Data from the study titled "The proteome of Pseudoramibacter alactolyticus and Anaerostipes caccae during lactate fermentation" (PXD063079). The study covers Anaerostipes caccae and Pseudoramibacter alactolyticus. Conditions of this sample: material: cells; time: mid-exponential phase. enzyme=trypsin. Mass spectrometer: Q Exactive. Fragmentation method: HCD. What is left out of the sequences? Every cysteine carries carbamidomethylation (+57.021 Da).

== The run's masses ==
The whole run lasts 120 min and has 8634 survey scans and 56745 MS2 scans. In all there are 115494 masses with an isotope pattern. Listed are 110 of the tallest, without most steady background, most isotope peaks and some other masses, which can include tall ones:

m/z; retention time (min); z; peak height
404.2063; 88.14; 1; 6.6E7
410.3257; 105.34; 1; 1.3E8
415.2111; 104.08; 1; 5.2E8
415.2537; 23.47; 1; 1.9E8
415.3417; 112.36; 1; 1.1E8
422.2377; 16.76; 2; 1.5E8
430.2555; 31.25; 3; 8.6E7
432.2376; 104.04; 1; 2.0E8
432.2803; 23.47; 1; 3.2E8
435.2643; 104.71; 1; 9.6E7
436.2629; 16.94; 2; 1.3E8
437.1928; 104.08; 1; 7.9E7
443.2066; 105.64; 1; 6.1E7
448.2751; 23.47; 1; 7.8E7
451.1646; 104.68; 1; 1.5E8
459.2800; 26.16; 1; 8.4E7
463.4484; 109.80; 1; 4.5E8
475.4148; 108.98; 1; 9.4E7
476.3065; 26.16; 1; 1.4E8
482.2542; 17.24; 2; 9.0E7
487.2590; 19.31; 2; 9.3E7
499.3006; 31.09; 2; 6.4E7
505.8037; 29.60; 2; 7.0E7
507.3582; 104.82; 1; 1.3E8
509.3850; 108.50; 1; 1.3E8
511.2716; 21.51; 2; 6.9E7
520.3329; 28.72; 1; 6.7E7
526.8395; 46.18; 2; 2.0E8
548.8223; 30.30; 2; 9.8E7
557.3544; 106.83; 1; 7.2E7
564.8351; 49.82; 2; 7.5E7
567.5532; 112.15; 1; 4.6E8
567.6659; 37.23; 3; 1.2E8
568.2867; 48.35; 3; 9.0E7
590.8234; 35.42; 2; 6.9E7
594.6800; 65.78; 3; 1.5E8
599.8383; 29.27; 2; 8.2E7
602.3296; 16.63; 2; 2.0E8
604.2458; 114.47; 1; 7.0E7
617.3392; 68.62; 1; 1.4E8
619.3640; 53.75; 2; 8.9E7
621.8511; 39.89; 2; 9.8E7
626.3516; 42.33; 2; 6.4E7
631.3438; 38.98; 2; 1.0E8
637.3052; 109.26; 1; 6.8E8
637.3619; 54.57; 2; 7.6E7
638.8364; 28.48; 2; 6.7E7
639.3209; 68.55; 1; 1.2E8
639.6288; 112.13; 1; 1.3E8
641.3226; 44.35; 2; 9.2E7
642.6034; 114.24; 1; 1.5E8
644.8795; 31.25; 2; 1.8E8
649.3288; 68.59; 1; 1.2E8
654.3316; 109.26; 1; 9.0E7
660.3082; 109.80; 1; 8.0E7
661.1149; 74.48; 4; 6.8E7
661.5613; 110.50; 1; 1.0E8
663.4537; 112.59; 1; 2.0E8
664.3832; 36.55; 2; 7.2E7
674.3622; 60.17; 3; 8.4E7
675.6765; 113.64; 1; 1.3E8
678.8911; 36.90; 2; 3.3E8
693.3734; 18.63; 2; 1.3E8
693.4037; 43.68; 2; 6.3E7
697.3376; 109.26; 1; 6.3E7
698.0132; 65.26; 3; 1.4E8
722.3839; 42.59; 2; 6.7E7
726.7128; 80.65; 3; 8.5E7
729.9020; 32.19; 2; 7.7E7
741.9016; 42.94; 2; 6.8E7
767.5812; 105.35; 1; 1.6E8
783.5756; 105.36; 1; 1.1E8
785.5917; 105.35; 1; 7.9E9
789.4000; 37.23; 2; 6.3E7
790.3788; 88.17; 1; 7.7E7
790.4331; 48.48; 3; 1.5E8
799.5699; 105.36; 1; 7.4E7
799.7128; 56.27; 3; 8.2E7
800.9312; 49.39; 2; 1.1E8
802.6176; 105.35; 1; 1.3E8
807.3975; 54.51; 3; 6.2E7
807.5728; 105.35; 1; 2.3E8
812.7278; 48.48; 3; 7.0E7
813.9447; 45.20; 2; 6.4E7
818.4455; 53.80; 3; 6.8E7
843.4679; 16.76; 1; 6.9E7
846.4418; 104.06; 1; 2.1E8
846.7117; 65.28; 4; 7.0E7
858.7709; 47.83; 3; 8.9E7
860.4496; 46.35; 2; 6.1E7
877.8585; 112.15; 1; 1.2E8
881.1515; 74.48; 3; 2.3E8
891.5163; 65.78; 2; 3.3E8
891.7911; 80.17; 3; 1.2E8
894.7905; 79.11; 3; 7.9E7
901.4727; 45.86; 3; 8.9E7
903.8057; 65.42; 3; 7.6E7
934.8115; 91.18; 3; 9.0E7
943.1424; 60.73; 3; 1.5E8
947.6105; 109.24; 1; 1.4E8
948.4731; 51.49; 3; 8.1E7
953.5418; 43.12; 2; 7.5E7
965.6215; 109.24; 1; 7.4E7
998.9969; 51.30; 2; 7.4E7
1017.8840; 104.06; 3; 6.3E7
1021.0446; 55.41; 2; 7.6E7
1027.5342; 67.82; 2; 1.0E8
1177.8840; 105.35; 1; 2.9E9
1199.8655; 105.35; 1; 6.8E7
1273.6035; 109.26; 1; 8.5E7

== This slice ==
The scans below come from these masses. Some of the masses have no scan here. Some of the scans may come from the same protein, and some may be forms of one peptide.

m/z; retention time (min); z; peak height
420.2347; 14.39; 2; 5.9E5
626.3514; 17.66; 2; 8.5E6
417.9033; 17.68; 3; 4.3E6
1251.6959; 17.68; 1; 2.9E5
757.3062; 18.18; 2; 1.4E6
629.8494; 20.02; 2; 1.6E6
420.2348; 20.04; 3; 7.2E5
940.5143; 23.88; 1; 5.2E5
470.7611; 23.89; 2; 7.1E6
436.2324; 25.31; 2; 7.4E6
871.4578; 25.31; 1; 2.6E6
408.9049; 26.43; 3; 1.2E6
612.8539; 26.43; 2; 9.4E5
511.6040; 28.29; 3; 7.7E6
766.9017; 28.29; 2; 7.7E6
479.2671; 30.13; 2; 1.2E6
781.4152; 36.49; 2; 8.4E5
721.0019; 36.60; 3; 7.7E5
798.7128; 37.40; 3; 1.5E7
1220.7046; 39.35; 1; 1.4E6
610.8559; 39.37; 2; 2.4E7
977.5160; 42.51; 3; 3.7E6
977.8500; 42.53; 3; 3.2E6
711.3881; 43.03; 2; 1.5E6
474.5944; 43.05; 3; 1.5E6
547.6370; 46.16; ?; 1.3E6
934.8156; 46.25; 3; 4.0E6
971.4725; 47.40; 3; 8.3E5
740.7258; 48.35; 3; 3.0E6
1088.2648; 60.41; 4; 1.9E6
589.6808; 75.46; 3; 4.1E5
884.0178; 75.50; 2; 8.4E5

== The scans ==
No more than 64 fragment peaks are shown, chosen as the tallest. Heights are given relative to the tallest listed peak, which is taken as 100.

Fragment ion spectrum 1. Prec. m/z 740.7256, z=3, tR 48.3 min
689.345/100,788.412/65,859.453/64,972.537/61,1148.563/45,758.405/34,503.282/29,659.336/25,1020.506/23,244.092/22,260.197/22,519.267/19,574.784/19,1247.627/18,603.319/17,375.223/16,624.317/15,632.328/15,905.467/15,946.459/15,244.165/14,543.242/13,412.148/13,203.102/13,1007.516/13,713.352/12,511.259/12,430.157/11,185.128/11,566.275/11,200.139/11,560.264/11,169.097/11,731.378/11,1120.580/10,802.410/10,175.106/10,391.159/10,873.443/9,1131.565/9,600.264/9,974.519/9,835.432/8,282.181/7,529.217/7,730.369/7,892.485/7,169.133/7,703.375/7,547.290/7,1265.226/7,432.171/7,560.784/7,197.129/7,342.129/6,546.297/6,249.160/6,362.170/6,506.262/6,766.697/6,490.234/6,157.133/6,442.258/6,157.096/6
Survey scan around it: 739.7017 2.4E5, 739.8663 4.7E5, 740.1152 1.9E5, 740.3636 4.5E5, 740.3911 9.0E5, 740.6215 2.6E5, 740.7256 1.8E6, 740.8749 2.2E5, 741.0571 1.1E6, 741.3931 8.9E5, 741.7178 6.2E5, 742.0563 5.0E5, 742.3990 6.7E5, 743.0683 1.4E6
Sequences that fit: {"TTNDKVVFDQVLAVGEGADLK selected as M+1": "secure"}
Peak identities: 689.345 = y7, 788.412 = y8, 859.453 = y9, 972.537 = y10, 1148.563 = b10, 758.405 = b7, 503.282 = y5, 659.336 = b6, 1020.506 = b9, 244.092 = internal-DQ, 260.197 = y2, 574.784 = b10++, 1247.627 = b11, 375.223 = y3, 624.317 = b11++, 632.328 = y6, 905.467 = b8, 543.242 = b5-NH3, 203.102 = b2, 185.128 = internal-LA, 566.275 = b10-NH3++, 560.264 = b5, 731.378 = y14++, 175.106 = a2, 391.159 = internal-FDQ, 432.171 = b4, 362.170 = internal-VFD, 157.133 = internal-LA-CO, 157.096 = internal-VG

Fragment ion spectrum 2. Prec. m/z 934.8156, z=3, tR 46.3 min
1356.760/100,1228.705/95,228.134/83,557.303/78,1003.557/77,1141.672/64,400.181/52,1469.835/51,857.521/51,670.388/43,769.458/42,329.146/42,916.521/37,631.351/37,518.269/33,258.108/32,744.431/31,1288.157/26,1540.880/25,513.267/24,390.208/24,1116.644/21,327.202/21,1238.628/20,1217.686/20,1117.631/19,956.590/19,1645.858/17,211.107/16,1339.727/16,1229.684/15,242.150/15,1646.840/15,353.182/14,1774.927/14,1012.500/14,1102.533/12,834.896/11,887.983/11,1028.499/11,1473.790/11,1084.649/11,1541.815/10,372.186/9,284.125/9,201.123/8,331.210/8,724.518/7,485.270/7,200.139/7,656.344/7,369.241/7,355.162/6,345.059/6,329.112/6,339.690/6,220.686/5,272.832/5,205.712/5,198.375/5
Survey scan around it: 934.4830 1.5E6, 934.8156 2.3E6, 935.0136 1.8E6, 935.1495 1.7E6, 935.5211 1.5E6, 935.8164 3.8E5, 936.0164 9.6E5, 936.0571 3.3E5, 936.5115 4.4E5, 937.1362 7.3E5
Sequences that fit: {"VQVTEENEVKGDAGQ(deam)TLSFVLPEGVR": "uncertain", "VQVTEENEVKGDAGQTLSFVLPEGVR selected as M+1": "outside chance", "VQVTEEN(deam)EVKGDAGQTLSFVLPEGVR": "outside chance"}
Peak identities, taking the likeliest candidate: 228.134 = b2, 557.303 = b5, 1003.557 = y9, 670.388 = y6, 769.458 = y7, 916.521 = y8, 258.108 = internal-AGQ(deam), 1288.157 = y24++, 1116.644 = y10, 327.202 = b3, 1238.628 = y23++, 1217.686 = y11, 211.107 = b2-NH3, 1646.840 = y16, 1774.927 = y17, 834.896 = b16-H2O++, 887.983 = y17++, 1028.499 = b9, 372.186 = internal-KGDA, 284.125 = internal-PEG, 331.210 = y3, 200.139 = a2

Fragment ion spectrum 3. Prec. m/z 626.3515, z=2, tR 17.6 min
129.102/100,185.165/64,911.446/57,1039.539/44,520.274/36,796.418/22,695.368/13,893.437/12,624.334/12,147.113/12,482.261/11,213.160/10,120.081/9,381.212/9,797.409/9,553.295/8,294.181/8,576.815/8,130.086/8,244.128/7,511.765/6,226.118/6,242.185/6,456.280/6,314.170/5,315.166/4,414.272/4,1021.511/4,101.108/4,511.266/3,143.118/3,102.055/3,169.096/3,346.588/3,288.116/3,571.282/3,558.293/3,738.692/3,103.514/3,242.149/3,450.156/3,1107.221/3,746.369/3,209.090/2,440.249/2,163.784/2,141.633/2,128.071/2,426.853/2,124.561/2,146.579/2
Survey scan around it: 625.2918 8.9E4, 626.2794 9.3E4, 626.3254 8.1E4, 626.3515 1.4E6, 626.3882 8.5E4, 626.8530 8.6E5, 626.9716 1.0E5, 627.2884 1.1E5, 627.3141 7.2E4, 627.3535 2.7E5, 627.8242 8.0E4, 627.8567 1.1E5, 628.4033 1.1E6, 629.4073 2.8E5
Sequences that fit: {"VIKDTAAATSFK": "secure"}
Peak identities: 129.102 = y1-H2O, 185.165 = a2, 911.446 = y9, 1039.539 = y10, 520.274 = y10++, 796.418 = y8, 695.368 = y7, 893.437 = y9-H2O, 624.334 = y6, 147.113 = y1, 482.261 = y4, 213.160 = b2, 120.081 = immonium F, 381.212 = y3, 553.295 = y5, 294.181 = y2, 576.815 = y11++, 130.086 = y1-NH3, 244.128 = internal-KD, 511.765 = y10-NH3++, 242.185 = internal-IK, 456.280 = b4, 315.166 = internal-TAAA, 101.108 = immonium K, 511.266 = y10-H2O++, 288.116 = internal-DTA

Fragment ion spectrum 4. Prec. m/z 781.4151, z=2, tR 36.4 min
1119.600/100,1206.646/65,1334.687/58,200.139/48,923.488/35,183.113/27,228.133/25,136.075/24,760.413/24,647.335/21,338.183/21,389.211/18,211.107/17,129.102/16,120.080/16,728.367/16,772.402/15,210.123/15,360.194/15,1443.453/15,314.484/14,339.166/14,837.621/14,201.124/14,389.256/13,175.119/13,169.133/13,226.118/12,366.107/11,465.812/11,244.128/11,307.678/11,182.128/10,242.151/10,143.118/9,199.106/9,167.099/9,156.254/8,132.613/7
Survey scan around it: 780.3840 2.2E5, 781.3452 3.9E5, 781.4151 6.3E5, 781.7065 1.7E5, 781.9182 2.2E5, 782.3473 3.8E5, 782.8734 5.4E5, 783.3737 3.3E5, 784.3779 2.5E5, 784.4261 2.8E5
Sequences that fit: {"QVQSPVYLEETIR": "secure"}
Peak identities: 1119.600 = y9, 1206.646 = y10, 1334.687 = y11, 200.139 = a2, 923.488 = y7, 228.133 = b2, 136.075 = immonium Y, 760.413 = y6, 647.335 = y5, 338.183 = b3-H2O, 211.107 = b2-NH3, 772.402 = prec-H2O++, 210.123 = b2-H2O, 360.194 = internal-PVY, 339.166 = b3-NH3, 389.256 = y3, 175.119 = y1

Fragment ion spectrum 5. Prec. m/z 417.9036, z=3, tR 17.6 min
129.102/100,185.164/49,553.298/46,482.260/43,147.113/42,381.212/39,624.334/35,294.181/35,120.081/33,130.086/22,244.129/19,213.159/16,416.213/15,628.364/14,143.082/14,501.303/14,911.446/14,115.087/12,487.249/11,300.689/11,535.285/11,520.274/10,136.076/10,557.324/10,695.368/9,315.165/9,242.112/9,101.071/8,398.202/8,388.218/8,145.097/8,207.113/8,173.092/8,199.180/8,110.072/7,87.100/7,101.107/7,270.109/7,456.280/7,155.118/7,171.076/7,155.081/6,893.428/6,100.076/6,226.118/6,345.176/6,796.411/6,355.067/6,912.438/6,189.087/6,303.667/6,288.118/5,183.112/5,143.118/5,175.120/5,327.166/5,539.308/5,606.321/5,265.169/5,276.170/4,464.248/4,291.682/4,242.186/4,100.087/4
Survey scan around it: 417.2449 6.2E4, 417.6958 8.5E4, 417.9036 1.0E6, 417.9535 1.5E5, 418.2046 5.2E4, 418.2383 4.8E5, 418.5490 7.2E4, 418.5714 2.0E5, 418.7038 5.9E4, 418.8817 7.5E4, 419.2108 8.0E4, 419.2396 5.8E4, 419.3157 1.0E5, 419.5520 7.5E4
Same neutral mass as scan 3, in a different charge state and at about the same time. Recurring here: scan 3's y3, y4, y5, y6, y7, y8, y9 and y10++.
Sequences that fit: {"VIKDTAAATSFK": "secure"}
Peak identities: 129.102 = y1-H2O, 185.164 = a2, 553.298 = y5, 482.260 = y4, 147.113 = y1, 381.212 = y3, 624.334 = y6, 294.181 = y2, 120.081 = immonium F, 130.086 = y1-NH3, 244.129 = internal-KD, 213.159 = b2, 416.213 = internal-KDTA, 628.364 = b6, 143.082 = internal-AA, 911.446 = y9, 115.087 = internal-AA-CO, 535.285 = y5-H2O, 520.274 = y10++, 557.324 = b5, 695.368 = y7, 315.165 = internal-TAAA, 145.097 = internal-TA-CO, 173.092 = internal-TA, 101.107 = immonium K, 270.109 = internal-DTA-H2O, 456.280 = b4, 171.076 = internal-TS-H2O, 155.081 = internal-TA-H2O, 893.428 = y9-H2O, 345.176 = internal-KDT, 796.411 = y8, 189.087 = internal-TS, 303.667 = y6-H2O++, 288.118 = internal-DTA, 327.166 = internal-KDT-H2O, 606.321 = y6-H2O, 276.170 = y2-H2O, 464.248 = y4-H2O, 242.186 = internal-IK

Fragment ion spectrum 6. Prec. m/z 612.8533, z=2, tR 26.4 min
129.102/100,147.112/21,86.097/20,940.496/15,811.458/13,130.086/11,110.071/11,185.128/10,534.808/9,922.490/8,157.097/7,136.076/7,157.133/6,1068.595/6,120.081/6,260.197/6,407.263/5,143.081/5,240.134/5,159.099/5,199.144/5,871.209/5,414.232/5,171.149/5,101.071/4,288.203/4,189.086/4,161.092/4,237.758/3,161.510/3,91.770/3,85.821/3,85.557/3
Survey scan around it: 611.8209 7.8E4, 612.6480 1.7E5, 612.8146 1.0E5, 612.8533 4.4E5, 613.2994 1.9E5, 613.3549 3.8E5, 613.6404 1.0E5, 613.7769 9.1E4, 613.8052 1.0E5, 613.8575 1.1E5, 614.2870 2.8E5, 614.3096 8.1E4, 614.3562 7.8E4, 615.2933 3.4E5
Sequences that fit: {"GVKEFKEFLK": "secure"}
Peak identities: 129.102 = a2, 147.112 = y1, 86.097 = immonium L/I, 940.496 = y7, 811.458 = y6, 130.086 = y1-NH3, 534.808 = y8++, 922.490 = y7-H2O, 157.097 = b2, 1068.595 = y8, 120.081 = immonium F, 260.197 = y2, 407.263 = y3, 414.232 = b4

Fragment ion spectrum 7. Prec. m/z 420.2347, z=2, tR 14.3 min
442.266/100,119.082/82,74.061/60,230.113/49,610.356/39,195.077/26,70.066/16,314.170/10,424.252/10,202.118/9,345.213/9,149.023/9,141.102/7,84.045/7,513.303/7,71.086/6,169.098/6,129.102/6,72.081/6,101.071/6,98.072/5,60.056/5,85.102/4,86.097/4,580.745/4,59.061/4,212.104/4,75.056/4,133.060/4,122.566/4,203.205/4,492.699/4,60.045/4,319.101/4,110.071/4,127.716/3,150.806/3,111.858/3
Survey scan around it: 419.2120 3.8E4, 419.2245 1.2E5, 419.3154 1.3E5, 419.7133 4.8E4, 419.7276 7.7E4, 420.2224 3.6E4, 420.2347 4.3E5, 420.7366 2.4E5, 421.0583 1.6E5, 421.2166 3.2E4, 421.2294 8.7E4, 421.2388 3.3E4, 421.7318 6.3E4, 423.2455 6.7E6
Sequences that fit: {"TQPAPPTK": "secure"}
Peak identities: 442.266 = y4, 74.061 = a1, 230.113 = b2, 610.356 = y6, 70.066 = immonium P, 424.252 = y4-H2O, 202.118 = a2, 345.213 = y3, 141.102 = internal-PA-CO, 84.045 = immonium Q-NH3, 513.303 = y5, 169.098 = internal-PA, 129.102 = y1-H2O, 101.071 = immonium Q, 212.104 = b2-H2O

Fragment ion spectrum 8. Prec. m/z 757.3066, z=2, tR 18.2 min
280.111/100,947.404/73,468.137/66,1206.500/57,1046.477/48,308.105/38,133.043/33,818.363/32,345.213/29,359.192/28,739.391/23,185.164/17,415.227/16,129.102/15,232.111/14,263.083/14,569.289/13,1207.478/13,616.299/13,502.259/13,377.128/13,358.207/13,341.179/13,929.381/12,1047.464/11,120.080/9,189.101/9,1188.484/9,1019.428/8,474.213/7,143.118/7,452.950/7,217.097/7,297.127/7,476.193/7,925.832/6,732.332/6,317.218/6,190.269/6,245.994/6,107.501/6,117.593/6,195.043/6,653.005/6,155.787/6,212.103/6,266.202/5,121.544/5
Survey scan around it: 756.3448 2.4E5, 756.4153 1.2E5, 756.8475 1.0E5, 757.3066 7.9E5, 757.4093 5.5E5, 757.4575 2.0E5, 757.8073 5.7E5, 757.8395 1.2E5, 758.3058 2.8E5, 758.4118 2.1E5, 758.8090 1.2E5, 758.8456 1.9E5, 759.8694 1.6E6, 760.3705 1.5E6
Sequences that fit: {"CFCVESDNSGPNK": "secure"}
Peak identities: 280.111 = a2, 947.404 = y9, 468.137 = b3, 1206.500 = y11, 1046.477 = y10, 308.105 = b2, 133.043 = a1, 818.363 = y8, 415.227 = y4, 129.102 = y1-H2O, 616.299 = y6, 502.259 = y5, 358.207 = y3, 341.179 = y3-NH3, 929.381 = y9-H2O, 120.080 = immonium F, 1188.484 = y11-H2O, 474.213 = y9++, 212.103 = internal-PN

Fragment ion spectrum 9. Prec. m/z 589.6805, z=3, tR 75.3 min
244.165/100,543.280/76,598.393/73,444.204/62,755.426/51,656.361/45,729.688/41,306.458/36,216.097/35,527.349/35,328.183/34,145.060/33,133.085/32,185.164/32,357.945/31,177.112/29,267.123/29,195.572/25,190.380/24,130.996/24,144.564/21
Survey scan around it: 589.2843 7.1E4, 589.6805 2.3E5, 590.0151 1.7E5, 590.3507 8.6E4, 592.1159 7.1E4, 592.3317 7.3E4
Sequences that fit: {"SGAVDIIIVDSVAALVPK": "probable"}
Peak identities: 244.165 = y2, 543.280 = b6, 598.393 = y6, 656.361 = b7, 216.097 = b3, 527.349 = y5, 145.060 = b2

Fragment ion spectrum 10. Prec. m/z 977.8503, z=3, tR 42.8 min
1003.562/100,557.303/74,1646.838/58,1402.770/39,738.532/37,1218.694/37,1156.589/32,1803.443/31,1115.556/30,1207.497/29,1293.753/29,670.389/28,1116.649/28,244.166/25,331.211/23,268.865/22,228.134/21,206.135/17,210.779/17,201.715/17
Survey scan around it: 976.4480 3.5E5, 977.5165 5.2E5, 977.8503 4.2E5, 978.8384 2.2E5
Sequences that fit: {"KVQVTEENEVKGDAGQTLSFVLPEGVR selected as M+2": "probable"}
Peak identities: 1003.562 = y9, 557.303 = y5, 1402.770 = y13, 1156.589 = b10, 670.389 = y6, 1116.649 = y10, 331.211 = y3, 228.134 = internal-VQ

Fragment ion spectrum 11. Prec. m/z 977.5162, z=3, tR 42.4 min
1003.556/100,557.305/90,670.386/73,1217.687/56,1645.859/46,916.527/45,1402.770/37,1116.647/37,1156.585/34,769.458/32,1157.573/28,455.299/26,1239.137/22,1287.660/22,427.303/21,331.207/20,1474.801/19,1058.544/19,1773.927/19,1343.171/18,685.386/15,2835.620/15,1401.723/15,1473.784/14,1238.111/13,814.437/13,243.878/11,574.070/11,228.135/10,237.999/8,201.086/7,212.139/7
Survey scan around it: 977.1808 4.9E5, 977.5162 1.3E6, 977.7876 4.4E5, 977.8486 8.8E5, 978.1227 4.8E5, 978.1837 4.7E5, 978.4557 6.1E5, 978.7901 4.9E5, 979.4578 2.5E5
Sequences that fit: {"KVQVTEENEVKGDAGQTLSFVLPEGVR selected as M+1": "secure"}
Peak identities: 1003.556 = y9, 557.305 = y5, 670.386 = y6, 1217.687 = y11, 1645.859 = y16, 916.527 = y8, 1402.770 = y13, 1116.647 = y10, 1156.585 = b10, 769.458 = y7, 455.299 = b4, 1287.660 = y24++, 427.303 = a4, 331.207 = y3, 1058.544 = y20++, 1773.927 = y17, 1343.171 = y25-NH3++, 685.386 = b6, 1473.784 = y14, 1238.111 = y23++, 814.437 = b7, 228.135 = internal-VQ

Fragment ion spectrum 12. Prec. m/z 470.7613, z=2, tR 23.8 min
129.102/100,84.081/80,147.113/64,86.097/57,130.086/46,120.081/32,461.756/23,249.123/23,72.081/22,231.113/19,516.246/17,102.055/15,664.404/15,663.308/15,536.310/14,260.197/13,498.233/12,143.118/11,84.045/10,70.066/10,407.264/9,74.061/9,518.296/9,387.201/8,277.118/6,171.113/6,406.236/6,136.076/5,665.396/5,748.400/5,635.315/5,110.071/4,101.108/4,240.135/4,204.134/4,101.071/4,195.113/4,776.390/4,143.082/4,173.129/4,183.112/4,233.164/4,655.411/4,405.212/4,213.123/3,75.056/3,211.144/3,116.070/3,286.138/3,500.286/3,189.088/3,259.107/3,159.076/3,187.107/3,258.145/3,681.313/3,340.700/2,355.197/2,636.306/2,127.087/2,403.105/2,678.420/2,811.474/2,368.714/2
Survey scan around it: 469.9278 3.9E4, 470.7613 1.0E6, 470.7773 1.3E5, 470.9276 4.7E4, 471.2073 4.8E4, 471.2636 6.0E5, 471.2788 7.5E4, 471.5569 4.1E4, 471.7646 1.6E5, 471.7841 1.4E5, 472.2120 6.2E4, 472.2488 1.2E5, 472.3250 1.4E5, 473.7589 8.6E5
Relative to scan 6, the neutral mass is about 284.18 Da lighter. The peaks in common include that scan's y1, y2, y3 and y6.
Sequences that fit: {"EFKEFLK": "secure"}
Peak identities: 129.102 = y1-H2O, 84.081 = immonium K-NH3, 147.113 = y1, 86.097 = immonium L/I, 130.086 = y1-NH3, 120.081 = immonium F, 461.756 = prec-H2O++, 249.123 = a2, 516.246 = b4-H2O, 102.055 = a1, 664.404 = y5, 663.308 = b5-H2O, 536.310 = y4, 260.197 = y2, 84.045 = immonium E-H2O, 407.264 = y3, 518.296 = y4-H2O, 387.201 = b3-H2O, 277.118 = b2, 406.236 = y6++, 101.108 = immonium K, 240.135 = internal-KE-H2O, 776.390 = b6-H2O, 405.212 = b3, 259.107 = b2-H2O, 258.145 = internal-KE, 681.313 = b5, 811.474 = y6

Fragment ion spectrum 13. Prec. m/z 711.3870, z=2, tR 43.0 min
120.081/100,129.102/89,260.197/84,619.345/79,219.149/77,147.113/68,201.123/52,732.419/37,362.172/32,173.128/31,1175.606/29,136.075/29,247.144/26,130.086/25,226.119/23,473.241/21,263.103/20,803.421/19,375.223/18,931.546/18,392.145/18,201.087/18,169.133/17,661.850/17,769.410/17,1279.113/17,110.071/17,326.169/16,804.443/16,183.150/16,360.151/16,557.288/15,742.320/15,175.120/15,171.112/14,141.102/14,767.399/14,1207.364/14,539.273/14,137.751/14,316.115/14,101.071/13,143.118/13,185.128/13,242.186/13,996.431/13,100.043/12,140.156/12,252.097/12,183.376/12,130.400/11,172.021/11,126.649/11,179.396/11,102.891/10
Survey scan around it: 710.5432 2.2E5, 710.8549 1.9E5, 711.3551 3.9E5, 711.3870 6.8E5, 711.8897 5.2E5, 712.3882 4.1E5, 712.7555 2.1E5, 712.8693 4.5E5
Sequences that fit: {"VFDEAKLPFDLK": "secure"}
Peak identities: 120.081 = immonium F, 129.102 = y1-H2O, 260.197 = y2, 619.345 = y5, 219.149 = a2, 147.113 = y1, 732.419 = y6, 362.172 = b3, 247.144 = b2, 130.086 = y1-NH3, 473.241 = internal-LPFD, 263.103 = internal-FD, 803.421 = b7, 375.223 = y3, 931.546 = y8, 392.145 = internal-FDE, 201.087 = internal-EA, 661.850 = y11++, 316.115 = internal-DEA, 242.186 = y2-H2O

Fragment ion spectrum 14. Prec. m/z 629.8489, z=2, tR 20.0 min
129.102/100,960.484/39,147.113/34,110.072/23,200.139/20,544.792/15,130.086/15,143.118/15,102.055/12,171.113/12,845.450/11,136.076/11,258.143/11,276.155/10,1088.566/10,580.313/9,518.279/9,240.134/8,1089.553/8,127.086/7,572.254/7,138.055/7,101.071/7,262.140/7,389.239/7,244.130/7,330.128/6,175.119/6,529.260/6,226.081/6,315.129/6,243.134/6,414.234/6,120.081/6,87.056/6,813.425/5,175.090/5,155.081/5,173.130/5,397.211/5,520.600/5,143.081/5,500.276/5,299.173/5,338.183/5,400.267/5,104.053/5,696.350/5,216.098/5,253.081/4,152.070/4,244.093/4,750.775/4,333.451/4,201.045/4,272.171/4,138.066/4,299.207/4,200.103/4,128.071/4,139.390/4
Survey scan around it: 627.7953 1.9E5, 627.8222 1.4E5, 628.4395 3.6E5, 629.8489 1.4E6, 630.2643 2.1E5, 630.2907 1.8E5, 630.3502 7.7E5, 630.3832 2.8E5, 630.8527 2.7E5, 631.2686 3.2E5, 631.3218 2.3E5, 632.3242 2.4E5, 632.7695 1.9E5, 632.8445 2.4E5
Sequences that fit: {"VAKDDVIEIEK": "secure"}
Peak identities: 129.102 = y1-H2O, 960.484 = y8, 147.113 = y1, 544.792 = y9++, 130.086 = y1-NH3, 143.118 = a2, 102.055 = immonium E, 171.113 = b2, 845.450 = y7, 258.143 = y2-H2O, 276.155 = y2, 580.313 = y10++, 518.279 = y4, 389.239 = y3, 330.128 = internal-DDV, 529.260 = b5, 414.234 = b4, 397.211 = b4-NH3, 500.276 = y4-H2O, 299.207 = b3

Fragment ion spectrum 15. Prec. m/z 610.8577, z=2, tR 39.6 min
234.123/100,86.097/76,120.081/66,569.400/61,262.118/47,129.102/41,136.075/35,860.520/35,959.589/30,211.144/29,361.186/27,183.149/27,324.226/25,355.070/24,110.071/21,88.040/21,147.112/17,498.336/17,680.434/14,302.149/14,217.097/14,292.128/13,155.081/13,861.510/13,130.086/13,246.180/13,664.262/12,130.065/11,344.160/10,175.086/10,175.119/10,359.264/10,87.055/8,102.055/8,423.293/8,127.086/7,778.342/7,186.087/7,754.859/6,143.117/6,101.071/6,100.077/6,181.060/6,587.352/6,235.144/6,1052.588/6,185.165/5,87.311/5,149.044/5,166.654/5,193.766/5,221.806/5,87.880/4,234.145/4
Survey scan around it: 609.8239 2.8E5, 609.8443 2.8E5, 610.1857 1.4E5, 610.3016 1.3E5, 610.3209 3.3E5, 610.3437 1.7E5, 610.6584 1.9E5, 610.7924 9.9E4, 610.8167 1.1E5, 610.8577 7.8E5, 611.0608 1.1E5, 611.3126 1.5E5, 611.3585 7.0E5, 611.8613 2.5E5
Sequences that fit: {"NFVYQPLIVK": "secure"}
Peak identities: 234.123 = a2, 86.097 = immonium L/I, 120.081 = immonium F, 569.400 = y5, 262.118 = b2, 129.102 = y1-H2O, 136.075 = immonium Y, 860.520 = y7, 959.589 = y8, 211.144 = internal-PL, 361.186 = b3, 183.149 = internal-PL-CO, 324.226 = internal-PLI, 147.112 = y1, 680.434 = y6-NH3, 292.128 = internal-YQ, 130.086 = y1-NH3, 246.180 = y2, 344.160 = b3-NH3, 359.264 = y3, 87.055 = a1, 423.293 = internal-PLIV, 101.071 = immonium Q

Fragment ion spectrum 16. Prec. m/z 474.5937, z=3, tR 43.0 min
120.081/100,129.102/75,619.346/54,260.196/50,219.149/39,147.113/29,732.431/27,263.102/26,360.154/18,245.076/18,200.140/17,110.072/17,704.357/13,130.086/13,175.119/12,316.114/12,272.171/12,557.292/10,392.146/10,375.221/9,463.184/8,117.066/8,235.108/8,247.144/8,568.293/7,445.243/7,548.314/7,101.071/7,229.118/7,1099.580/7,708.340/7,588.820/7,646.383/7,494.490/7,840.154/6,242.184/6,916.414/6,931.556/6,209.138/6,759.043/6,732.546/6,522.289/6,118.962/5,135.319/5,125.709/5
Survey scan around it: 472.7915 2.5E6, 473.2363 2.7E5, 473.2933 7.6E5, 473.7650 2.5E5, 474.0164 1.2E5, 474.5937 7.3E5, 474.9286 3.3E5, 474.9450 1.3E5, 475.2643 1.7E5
The same neutral mass as scan 13, at another charge and at about the same time. Shared peaks include that scan's b2, y1, y2, y3, y5, y6 and y8.
Sequences that fit: {"VFDEAKLPFDLK": "secure"}
Peak identities: 120.081 = immonium F, 129.102 = y1-H2O, 619.346 = y5, 260.196 = y2, 219.149 = a2, 147.113 = y1, 732.431 = y6, 263.102 = internal-FD, 360.154 = internal-PFD, 245.076 = internal-DE, 200.140 = internal-AK, 130.086 = y1-NH3, 316.114 = internal-DEA, 392.146 = internal-FDE, 375.221 = y3, 463.184 = internal-FDEA, 235.108 = internal-FD-CO, 247.144 = b2, 229.118 = internal-DL, 242.184 = y2-H2O, 931.556 = y8, 522.289 = y4

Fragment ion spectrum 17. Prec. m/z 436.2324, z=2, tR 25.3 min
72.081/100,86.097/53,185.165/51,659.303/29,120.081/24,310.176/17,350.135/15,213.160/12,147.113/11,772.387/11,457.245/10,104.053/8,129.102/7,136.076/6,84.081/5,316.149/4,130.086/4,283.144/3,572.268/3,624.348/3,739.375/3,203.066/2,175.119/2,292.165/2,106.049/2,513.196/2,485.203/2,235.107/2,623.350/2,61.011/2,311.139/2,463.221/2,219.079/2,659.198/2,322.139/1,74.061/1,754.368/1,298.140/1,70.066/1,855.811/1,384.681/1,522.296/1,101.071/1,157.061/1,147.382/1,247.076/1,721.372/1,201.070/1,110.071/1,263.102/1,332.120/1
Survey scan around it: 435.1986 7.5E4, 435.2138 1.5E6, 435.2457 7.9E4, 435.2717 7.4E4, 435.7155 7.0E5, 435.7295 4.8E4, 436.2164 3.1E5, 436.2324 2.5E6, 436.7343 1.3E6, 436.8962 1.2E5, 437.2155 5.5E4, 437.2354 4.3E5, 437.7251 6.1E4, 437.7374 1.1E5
Sequences that fit: {"VLSDFYK": "secure"}
Peak identities: 72.081 = immonium V, 86.097 = immonium L/I, 185.165 = a2, 659.303 = y5, 120.081 = immonium F, 310.176 = y2, 350.135 = internal-SDF, 213.160 = b2, 147.113 = y1, 772.387 = y6, 457.245 = y3, 129.102 = y1-H2O, 136.076 = immonium Y, 84.081 = immonium K-NH3, 316.149 = internal-LSD, 130.086 = y1-NH3, 283.144 = internal-FY-CO, 572.268 = y4, 203.066 = internal-SD, 292.165 = y2-H2O, 513.196 = internal-SDFY, 235.107 = internal-DF-CO, 311.139 = internal-FY, 463.221 = internal-LSDF, 298.140 = internal-LSD-H2O, 263.102 = internal-DF

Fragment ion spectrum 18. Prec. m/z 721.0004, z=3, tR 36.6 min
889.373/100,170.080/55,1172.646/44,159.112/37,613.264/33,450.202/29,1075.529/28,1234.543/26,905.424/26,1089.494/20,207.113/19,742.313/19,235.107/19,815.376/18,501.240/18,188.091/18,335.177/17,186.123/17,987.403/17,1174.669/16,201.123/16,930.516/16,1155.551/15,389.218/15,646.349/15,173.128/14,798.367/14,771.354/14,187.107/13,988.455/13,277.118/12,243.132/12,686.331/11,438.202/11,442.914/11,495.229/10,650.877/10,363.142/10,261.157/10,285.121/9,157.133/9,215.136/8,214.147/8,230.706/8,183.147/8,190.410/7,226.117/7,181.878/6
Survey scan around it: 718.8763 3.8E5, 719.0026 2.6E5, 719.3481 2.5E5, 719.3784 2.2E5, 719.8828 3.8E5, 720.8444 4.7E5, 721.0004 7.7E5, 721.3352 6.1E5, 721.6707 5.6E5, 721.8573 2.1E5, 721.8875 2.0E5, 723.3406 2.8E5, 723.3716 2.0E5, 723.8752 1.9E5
Sequences that fit: {"SVGKWEGQEATVFEYN(deam)GMK": "secure"}
Peak identities: 889.373 = y7, 159.112 = a2, 613.264 = y5, 450.202 = y4, 1089.494 = y9, 742.313 = y6, 501.240 = b9++, 335.177 = y3, 1155.551 = b11-H2O, 187.107 = b2, 988.455 = y8, 363.142 = y6-NH3++, 226.117 = b3-H2O

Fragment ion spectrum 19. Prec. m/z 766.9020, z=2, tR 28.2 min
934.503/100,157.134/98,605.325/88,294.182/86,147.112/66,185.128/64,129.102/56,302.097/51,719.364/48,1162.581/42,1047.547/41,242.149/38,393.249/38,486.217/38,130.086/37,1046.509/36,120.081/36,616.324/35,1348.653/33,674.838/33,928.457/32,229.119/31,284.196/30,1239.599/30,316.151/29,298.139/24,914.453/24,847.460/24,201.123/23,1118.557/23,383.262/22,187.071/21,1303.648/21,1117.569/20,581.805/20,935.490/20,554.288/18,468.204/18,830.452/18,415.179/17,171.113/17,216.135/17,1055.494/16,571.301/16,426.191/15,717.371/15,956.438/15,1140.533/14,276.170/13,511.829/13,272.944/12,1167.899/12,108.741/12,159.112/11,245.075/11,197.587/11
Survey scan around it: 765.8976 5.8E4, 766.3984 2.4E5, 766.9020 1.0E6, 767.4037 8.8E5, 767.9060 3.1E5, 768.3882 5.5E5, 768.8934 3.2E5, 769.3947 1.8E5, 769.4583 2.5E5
Sequences that fit: {"ALGEDISKNPDVFK": "secure"}
Peak identities: 934.503 = y8, 157.134 = a2, 605.325 = y5, 294.182 = y2, 147.112 = y1, 185.128 = b2, 129.102 = y1-H2O, 302.097 = internal-GED, 719.364 = y6, 1162.581 = y10, 242.149 = b3, 393.249 = y3, 486.217 = b5, 130.086 = y1-NH3, 120.081 = immonium F, 1348.653 = y12, 674.838 = y12++, 928.457 = b9, 229.119 = internal-DI, 1239.599 = b12, 316.151 = internal-DIS, 298.139 = internal-DIS-H2O, 847.460 = y7, 201.123 = internal-IS, 187.071 = internal-GE, 581.805 = y10++, 468.204 = b5-H2O, 830.452 = y7-NH3, 415.179 = internal-LGED, 171.113 = internal-LG, 216.135 = internal-SK, 1140.533 = b11, 276.170 = y2-H2O, 245.075 = internal-ED

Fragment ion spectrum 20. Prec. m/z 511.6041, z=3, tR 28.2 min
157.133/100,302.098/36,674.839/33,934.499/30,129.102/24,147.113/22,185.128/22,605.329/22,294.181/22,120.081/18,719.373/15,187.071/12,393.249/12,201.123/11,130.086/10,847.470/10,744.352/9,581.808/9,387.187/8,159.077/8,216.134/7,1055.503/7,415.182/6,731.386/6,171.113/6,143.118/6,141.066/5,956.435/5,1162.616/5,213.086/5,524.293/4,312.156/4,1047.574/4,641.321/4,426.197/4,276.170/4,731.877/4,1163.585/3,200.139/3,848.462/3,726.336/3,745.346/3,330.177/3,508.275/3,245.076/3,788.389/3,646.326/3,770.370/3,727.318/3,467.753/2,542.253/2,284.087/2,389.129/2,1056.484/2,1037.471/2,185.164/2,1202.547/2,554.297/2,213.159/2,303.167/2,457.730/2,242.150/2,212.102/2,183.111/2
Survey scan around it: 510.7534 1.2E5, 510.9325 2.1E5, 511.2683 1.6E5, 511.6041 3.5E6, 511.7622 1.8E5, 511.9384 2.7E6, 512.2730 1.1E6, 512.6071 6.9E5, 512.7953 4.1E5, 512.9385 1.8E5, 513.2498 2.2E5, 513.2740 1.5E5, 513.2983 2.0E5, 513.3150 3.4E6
Same neutral mass as scan 19, at another charge and at about the same time. Shared peaks include that scan's y2, y3, y5, y6, y7, y8, y10++ and y12++.
Sequences that fit: {"ALGEDISKNPDVFK": "secure"}
Peak identities: 157.133 = a2, 302.098 = internal-GED, 674.839 = y12++, 934.499 = y8, 129.102 = y1-H2O, 147.113 = y1, 185.128 = b2, 605.329 = y5, 294.181 = y2, 120.081 = immonium F, 719.373 = y6, 187.071 = internal-GE, 393.249 = y3, 201.123 = internal-IS, 130.086 = y1-NH3, 847.470 = y7, 581.808 = y10++, 159.077 = internal-GE-CO, 216.134 = internal-SK, 415.182 = internal-LGED, 731.386 = y13++, 171.113 = internal-LG, 143.118 = internal-LG-CO, 1162.616 = y10, 213.086 = internal-PD, 524.293 = y9++, 312.156 = internal-PDV, 1047.574 = y9, 426.197 = internal-NPDV, 276.170 = y2-H2O, 330.177 = internal-SKN, 508.275 = y4, 245.076 = internal-ED, 646.326 = y11++, 467.753 = y8++, 284.087 = internal-GED-H2O, 303.167 = y5++, 242.150 = b3, 212.102 = internal-NP, 183.111 = internal-IS-H2O

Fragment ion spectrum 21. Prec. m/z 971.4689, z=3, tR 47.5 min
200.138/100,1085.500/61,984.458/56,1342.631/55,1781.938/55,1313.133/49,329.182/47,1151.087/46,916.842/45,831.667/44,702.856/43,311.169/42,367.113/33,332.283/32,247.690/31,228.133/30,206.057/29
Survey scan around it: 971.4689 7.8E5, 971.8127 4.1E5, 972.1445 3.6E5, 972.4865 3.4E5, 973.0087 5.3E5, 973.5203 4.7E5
Sequences that fit: {"NITLSVGDSFHLEADAGVTGEYSTGSVGK selected as M+1": "uncertain"}
Peak identities: 200.138 = a2, 1085.500 = y11, 984.458 = y10, 1342.631 = y27++, 329.182 = b3, 311.169 = b3-H2O, 228.133 = b2

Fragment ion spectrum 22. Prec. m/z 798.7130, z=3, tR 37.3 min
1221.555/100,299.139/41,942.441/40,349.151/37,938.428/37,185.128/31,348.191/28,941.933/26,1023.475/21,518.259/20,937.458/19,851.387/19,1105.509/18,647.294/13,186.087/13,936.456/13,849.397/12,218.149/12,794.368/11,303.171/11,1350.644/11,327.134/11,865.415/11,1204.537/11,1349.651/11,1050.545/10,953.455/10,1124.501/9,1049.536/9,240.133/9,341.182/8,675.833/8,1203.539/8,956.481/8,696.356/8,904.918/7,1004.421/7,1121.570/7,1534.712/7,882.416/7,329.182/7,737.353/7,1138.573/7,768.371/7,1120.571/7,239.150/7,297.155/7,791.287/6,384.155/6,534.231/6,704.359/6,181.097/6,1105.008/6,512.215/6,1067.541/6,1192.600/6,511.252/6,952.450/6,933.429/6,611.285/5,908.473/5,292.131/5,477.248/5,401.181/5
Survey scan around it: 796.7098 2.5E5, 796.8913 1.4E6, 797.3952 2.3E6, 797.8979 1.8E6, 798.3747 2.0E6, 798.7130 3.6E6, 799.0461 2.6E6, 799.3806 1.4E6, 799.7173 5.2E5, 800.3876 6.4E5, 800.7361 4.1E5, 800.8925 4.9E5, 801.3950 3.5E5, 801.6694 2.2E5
Sequences that fit: {"ALYYGQYGQKPWSGFEGNEAK selected as M+1": "secure"}
Peak identities: 1221.555 = y11, 299.139 = internal-YY-CO, 942.441 = y17++ isotope, 349.151 = internal-YGQ, 938.428 = y9, 185.128 = b2, 348.191 = b3, 941.933 = y17++, 1023.475 = y18++, 518.259 = y5, 851.387 = y8, 1105.509 = y19++ isotope, 647.294 = y6, 186.087 = internal-GQ, 849.397 = y15++, 218.149 = y2, 794.368 = y7, 1350.644 = y12 isotope, 327.134 = internal-YY, 865.415 = b15-NH3++, 1204.537 = y11-NH3, 1349.651 = y12, 1124.501 = y10, 1203.539 = y11-H2O, 904.918 = y16-NH3++, 1534.712 = y14, 329.182 = y3-H2O, 384.155 = internal-YYG, 1105.008 = y19++, 512.215 = internal-YYGQ, 511.252 = b4, 933.429 = y17-NH3++, 611.285 = y11++, 292.131 = internal-QY, 477.248 = internal-YGQK

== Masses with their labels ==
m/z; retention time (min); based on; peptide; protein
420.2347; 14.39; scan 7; TQPAPPTK; Cna protein B-type domain protein (E6MF08)
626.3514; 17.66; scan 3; VIKDTAAATSFK; Cna protein B-type domain protein (E6MF08)
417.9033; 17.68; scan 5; VIKDTAAATSFK; Cna protein B-type domain protein (E6MF08)
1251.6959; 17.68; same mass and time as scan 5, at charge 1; VIKDTAAATSFK; Cna protein B-type domain protein (E6MF08)
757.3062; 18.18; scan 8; CFCVESDNSGPNK; Cna protein B-type domain protein (E6MF08)
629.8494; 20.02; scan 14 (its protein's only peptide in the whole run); VAKDDVIEIEK; rplU (rests on one peptide)
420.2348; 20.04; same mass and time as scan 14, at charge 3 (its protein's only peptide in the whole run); VAKDDVIEIEK; rplU (rests on one peptide)
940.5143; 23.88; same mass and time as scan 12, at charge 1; EFKEFLK; Cna protein B-type domain protein (E6MF08)
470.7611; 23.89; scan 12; EFKEFLK; Cna protein B-type domain protein (E6MF08)
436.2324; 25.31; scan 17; VLSDFYK; Cna protein B-type domain protein (E6MF08)
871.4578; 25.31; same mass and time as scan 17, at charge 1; VLSDFYK; Cna protein B-type domain protein (E6MF08)
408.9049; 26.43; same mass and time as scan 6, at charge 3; GVKEFKEFLK; Cna protein B-type domain protein (E6MF08)
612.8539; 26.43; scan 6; GVKEFKEFLK; Cna protein B-type domain protein (E6MF08)
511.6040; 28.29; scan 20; ALGEDISKNPDVFK; Cna protein B-type domain protein (E6MF08)
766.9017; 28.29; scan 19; ALGEDISKNPDVFK; Cna protein B-type domain protein (E6MF08)
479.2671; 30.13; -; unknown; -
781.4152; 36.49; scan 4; QVQSPVYLEETIR; fabD
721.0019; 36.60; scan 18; SVGKWEGQEATVFEYN(deam)GMK; Cna protein B-type domain protein (E6MF08)
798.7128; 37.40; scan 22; ALYYGQYGQKPWSGFEGNEAK selected as M+1; Cna protein B-type domain protein (E6MF08)
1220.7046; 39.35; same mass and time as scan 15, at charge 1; NFVYQPLIVK; Cna protein B-type domain protein (E6MF08)
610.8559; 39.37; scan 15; NFVYQPLIVK; Cna protein B-type domain protein (E6MF08)
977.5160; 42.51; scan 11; KVQVTEENEVKGDAGQTLSFVLPEGVR selected as M+1; Cna protein B-type domain protein (E6MF08)
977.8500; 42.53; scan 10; KVQVTEENEVKGDAGQTLSFVLPEGVR selected as M+2; Cna protein B-type domain protein (E6MF08)
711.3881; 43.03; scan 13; VFDEAKLPFDLK; fabD
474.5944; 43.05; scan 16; VFDEAKLPFDLK; fabD
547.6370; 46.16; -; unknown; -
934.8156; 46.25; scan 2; VQVTEENEVKGDAGQ(deam)TLSFVLPEGVR (modification uncertain); Cna protein B-type domain protein (E6MF08)
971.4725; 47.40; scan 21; NITLSVGDSFHLEADAGVTGEYSTGSVGK selected as M+1 (uncertain); Cna protein B-type domain protein (E6MF08), if the peptide is right
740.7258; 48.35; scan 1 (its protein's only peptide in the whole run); TTNDKVVFDQVLAVGEGADLK selected as M+1; rplU (rests on one peptide)
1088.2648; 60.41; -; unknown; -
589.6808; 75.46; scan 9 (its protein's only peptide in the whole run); SGAVDIIIVDSVAALVPK; recA (rests on one peptide)
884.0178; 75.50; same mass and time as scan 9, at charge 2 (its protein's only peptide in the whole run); SGAVDIIIVDSVAALVPK; recA (rests on one peptide)

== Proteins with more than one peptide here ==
- Scans 1 and 14: 2 peptides of Large ribosomal subunit protein bL21 (rplU, E6MF20). These scans cover residues 14-24 and 29-49 of its 104 residues.
- Scans 2, 3, 5, 6, 7, 8, 10, 11, 12, 15, 17, 18, 19, 20 and 22: 12 peptides of Cna protein B-type domain protein (HMP0721_0591, E6MF08). These scans cover residues 39-105, 113-119, 128-145, 163-189, 230-239 and 252-263 of its 409 residues. Scan 21 may belong here too.
- Scans 4, 13 and 16: 2 peptides of Malonyl CoA-acyl carrier protein transacylase (fabD, E6MHX1). These scans cover residues 31-42 and 246-258 of its 307 residues.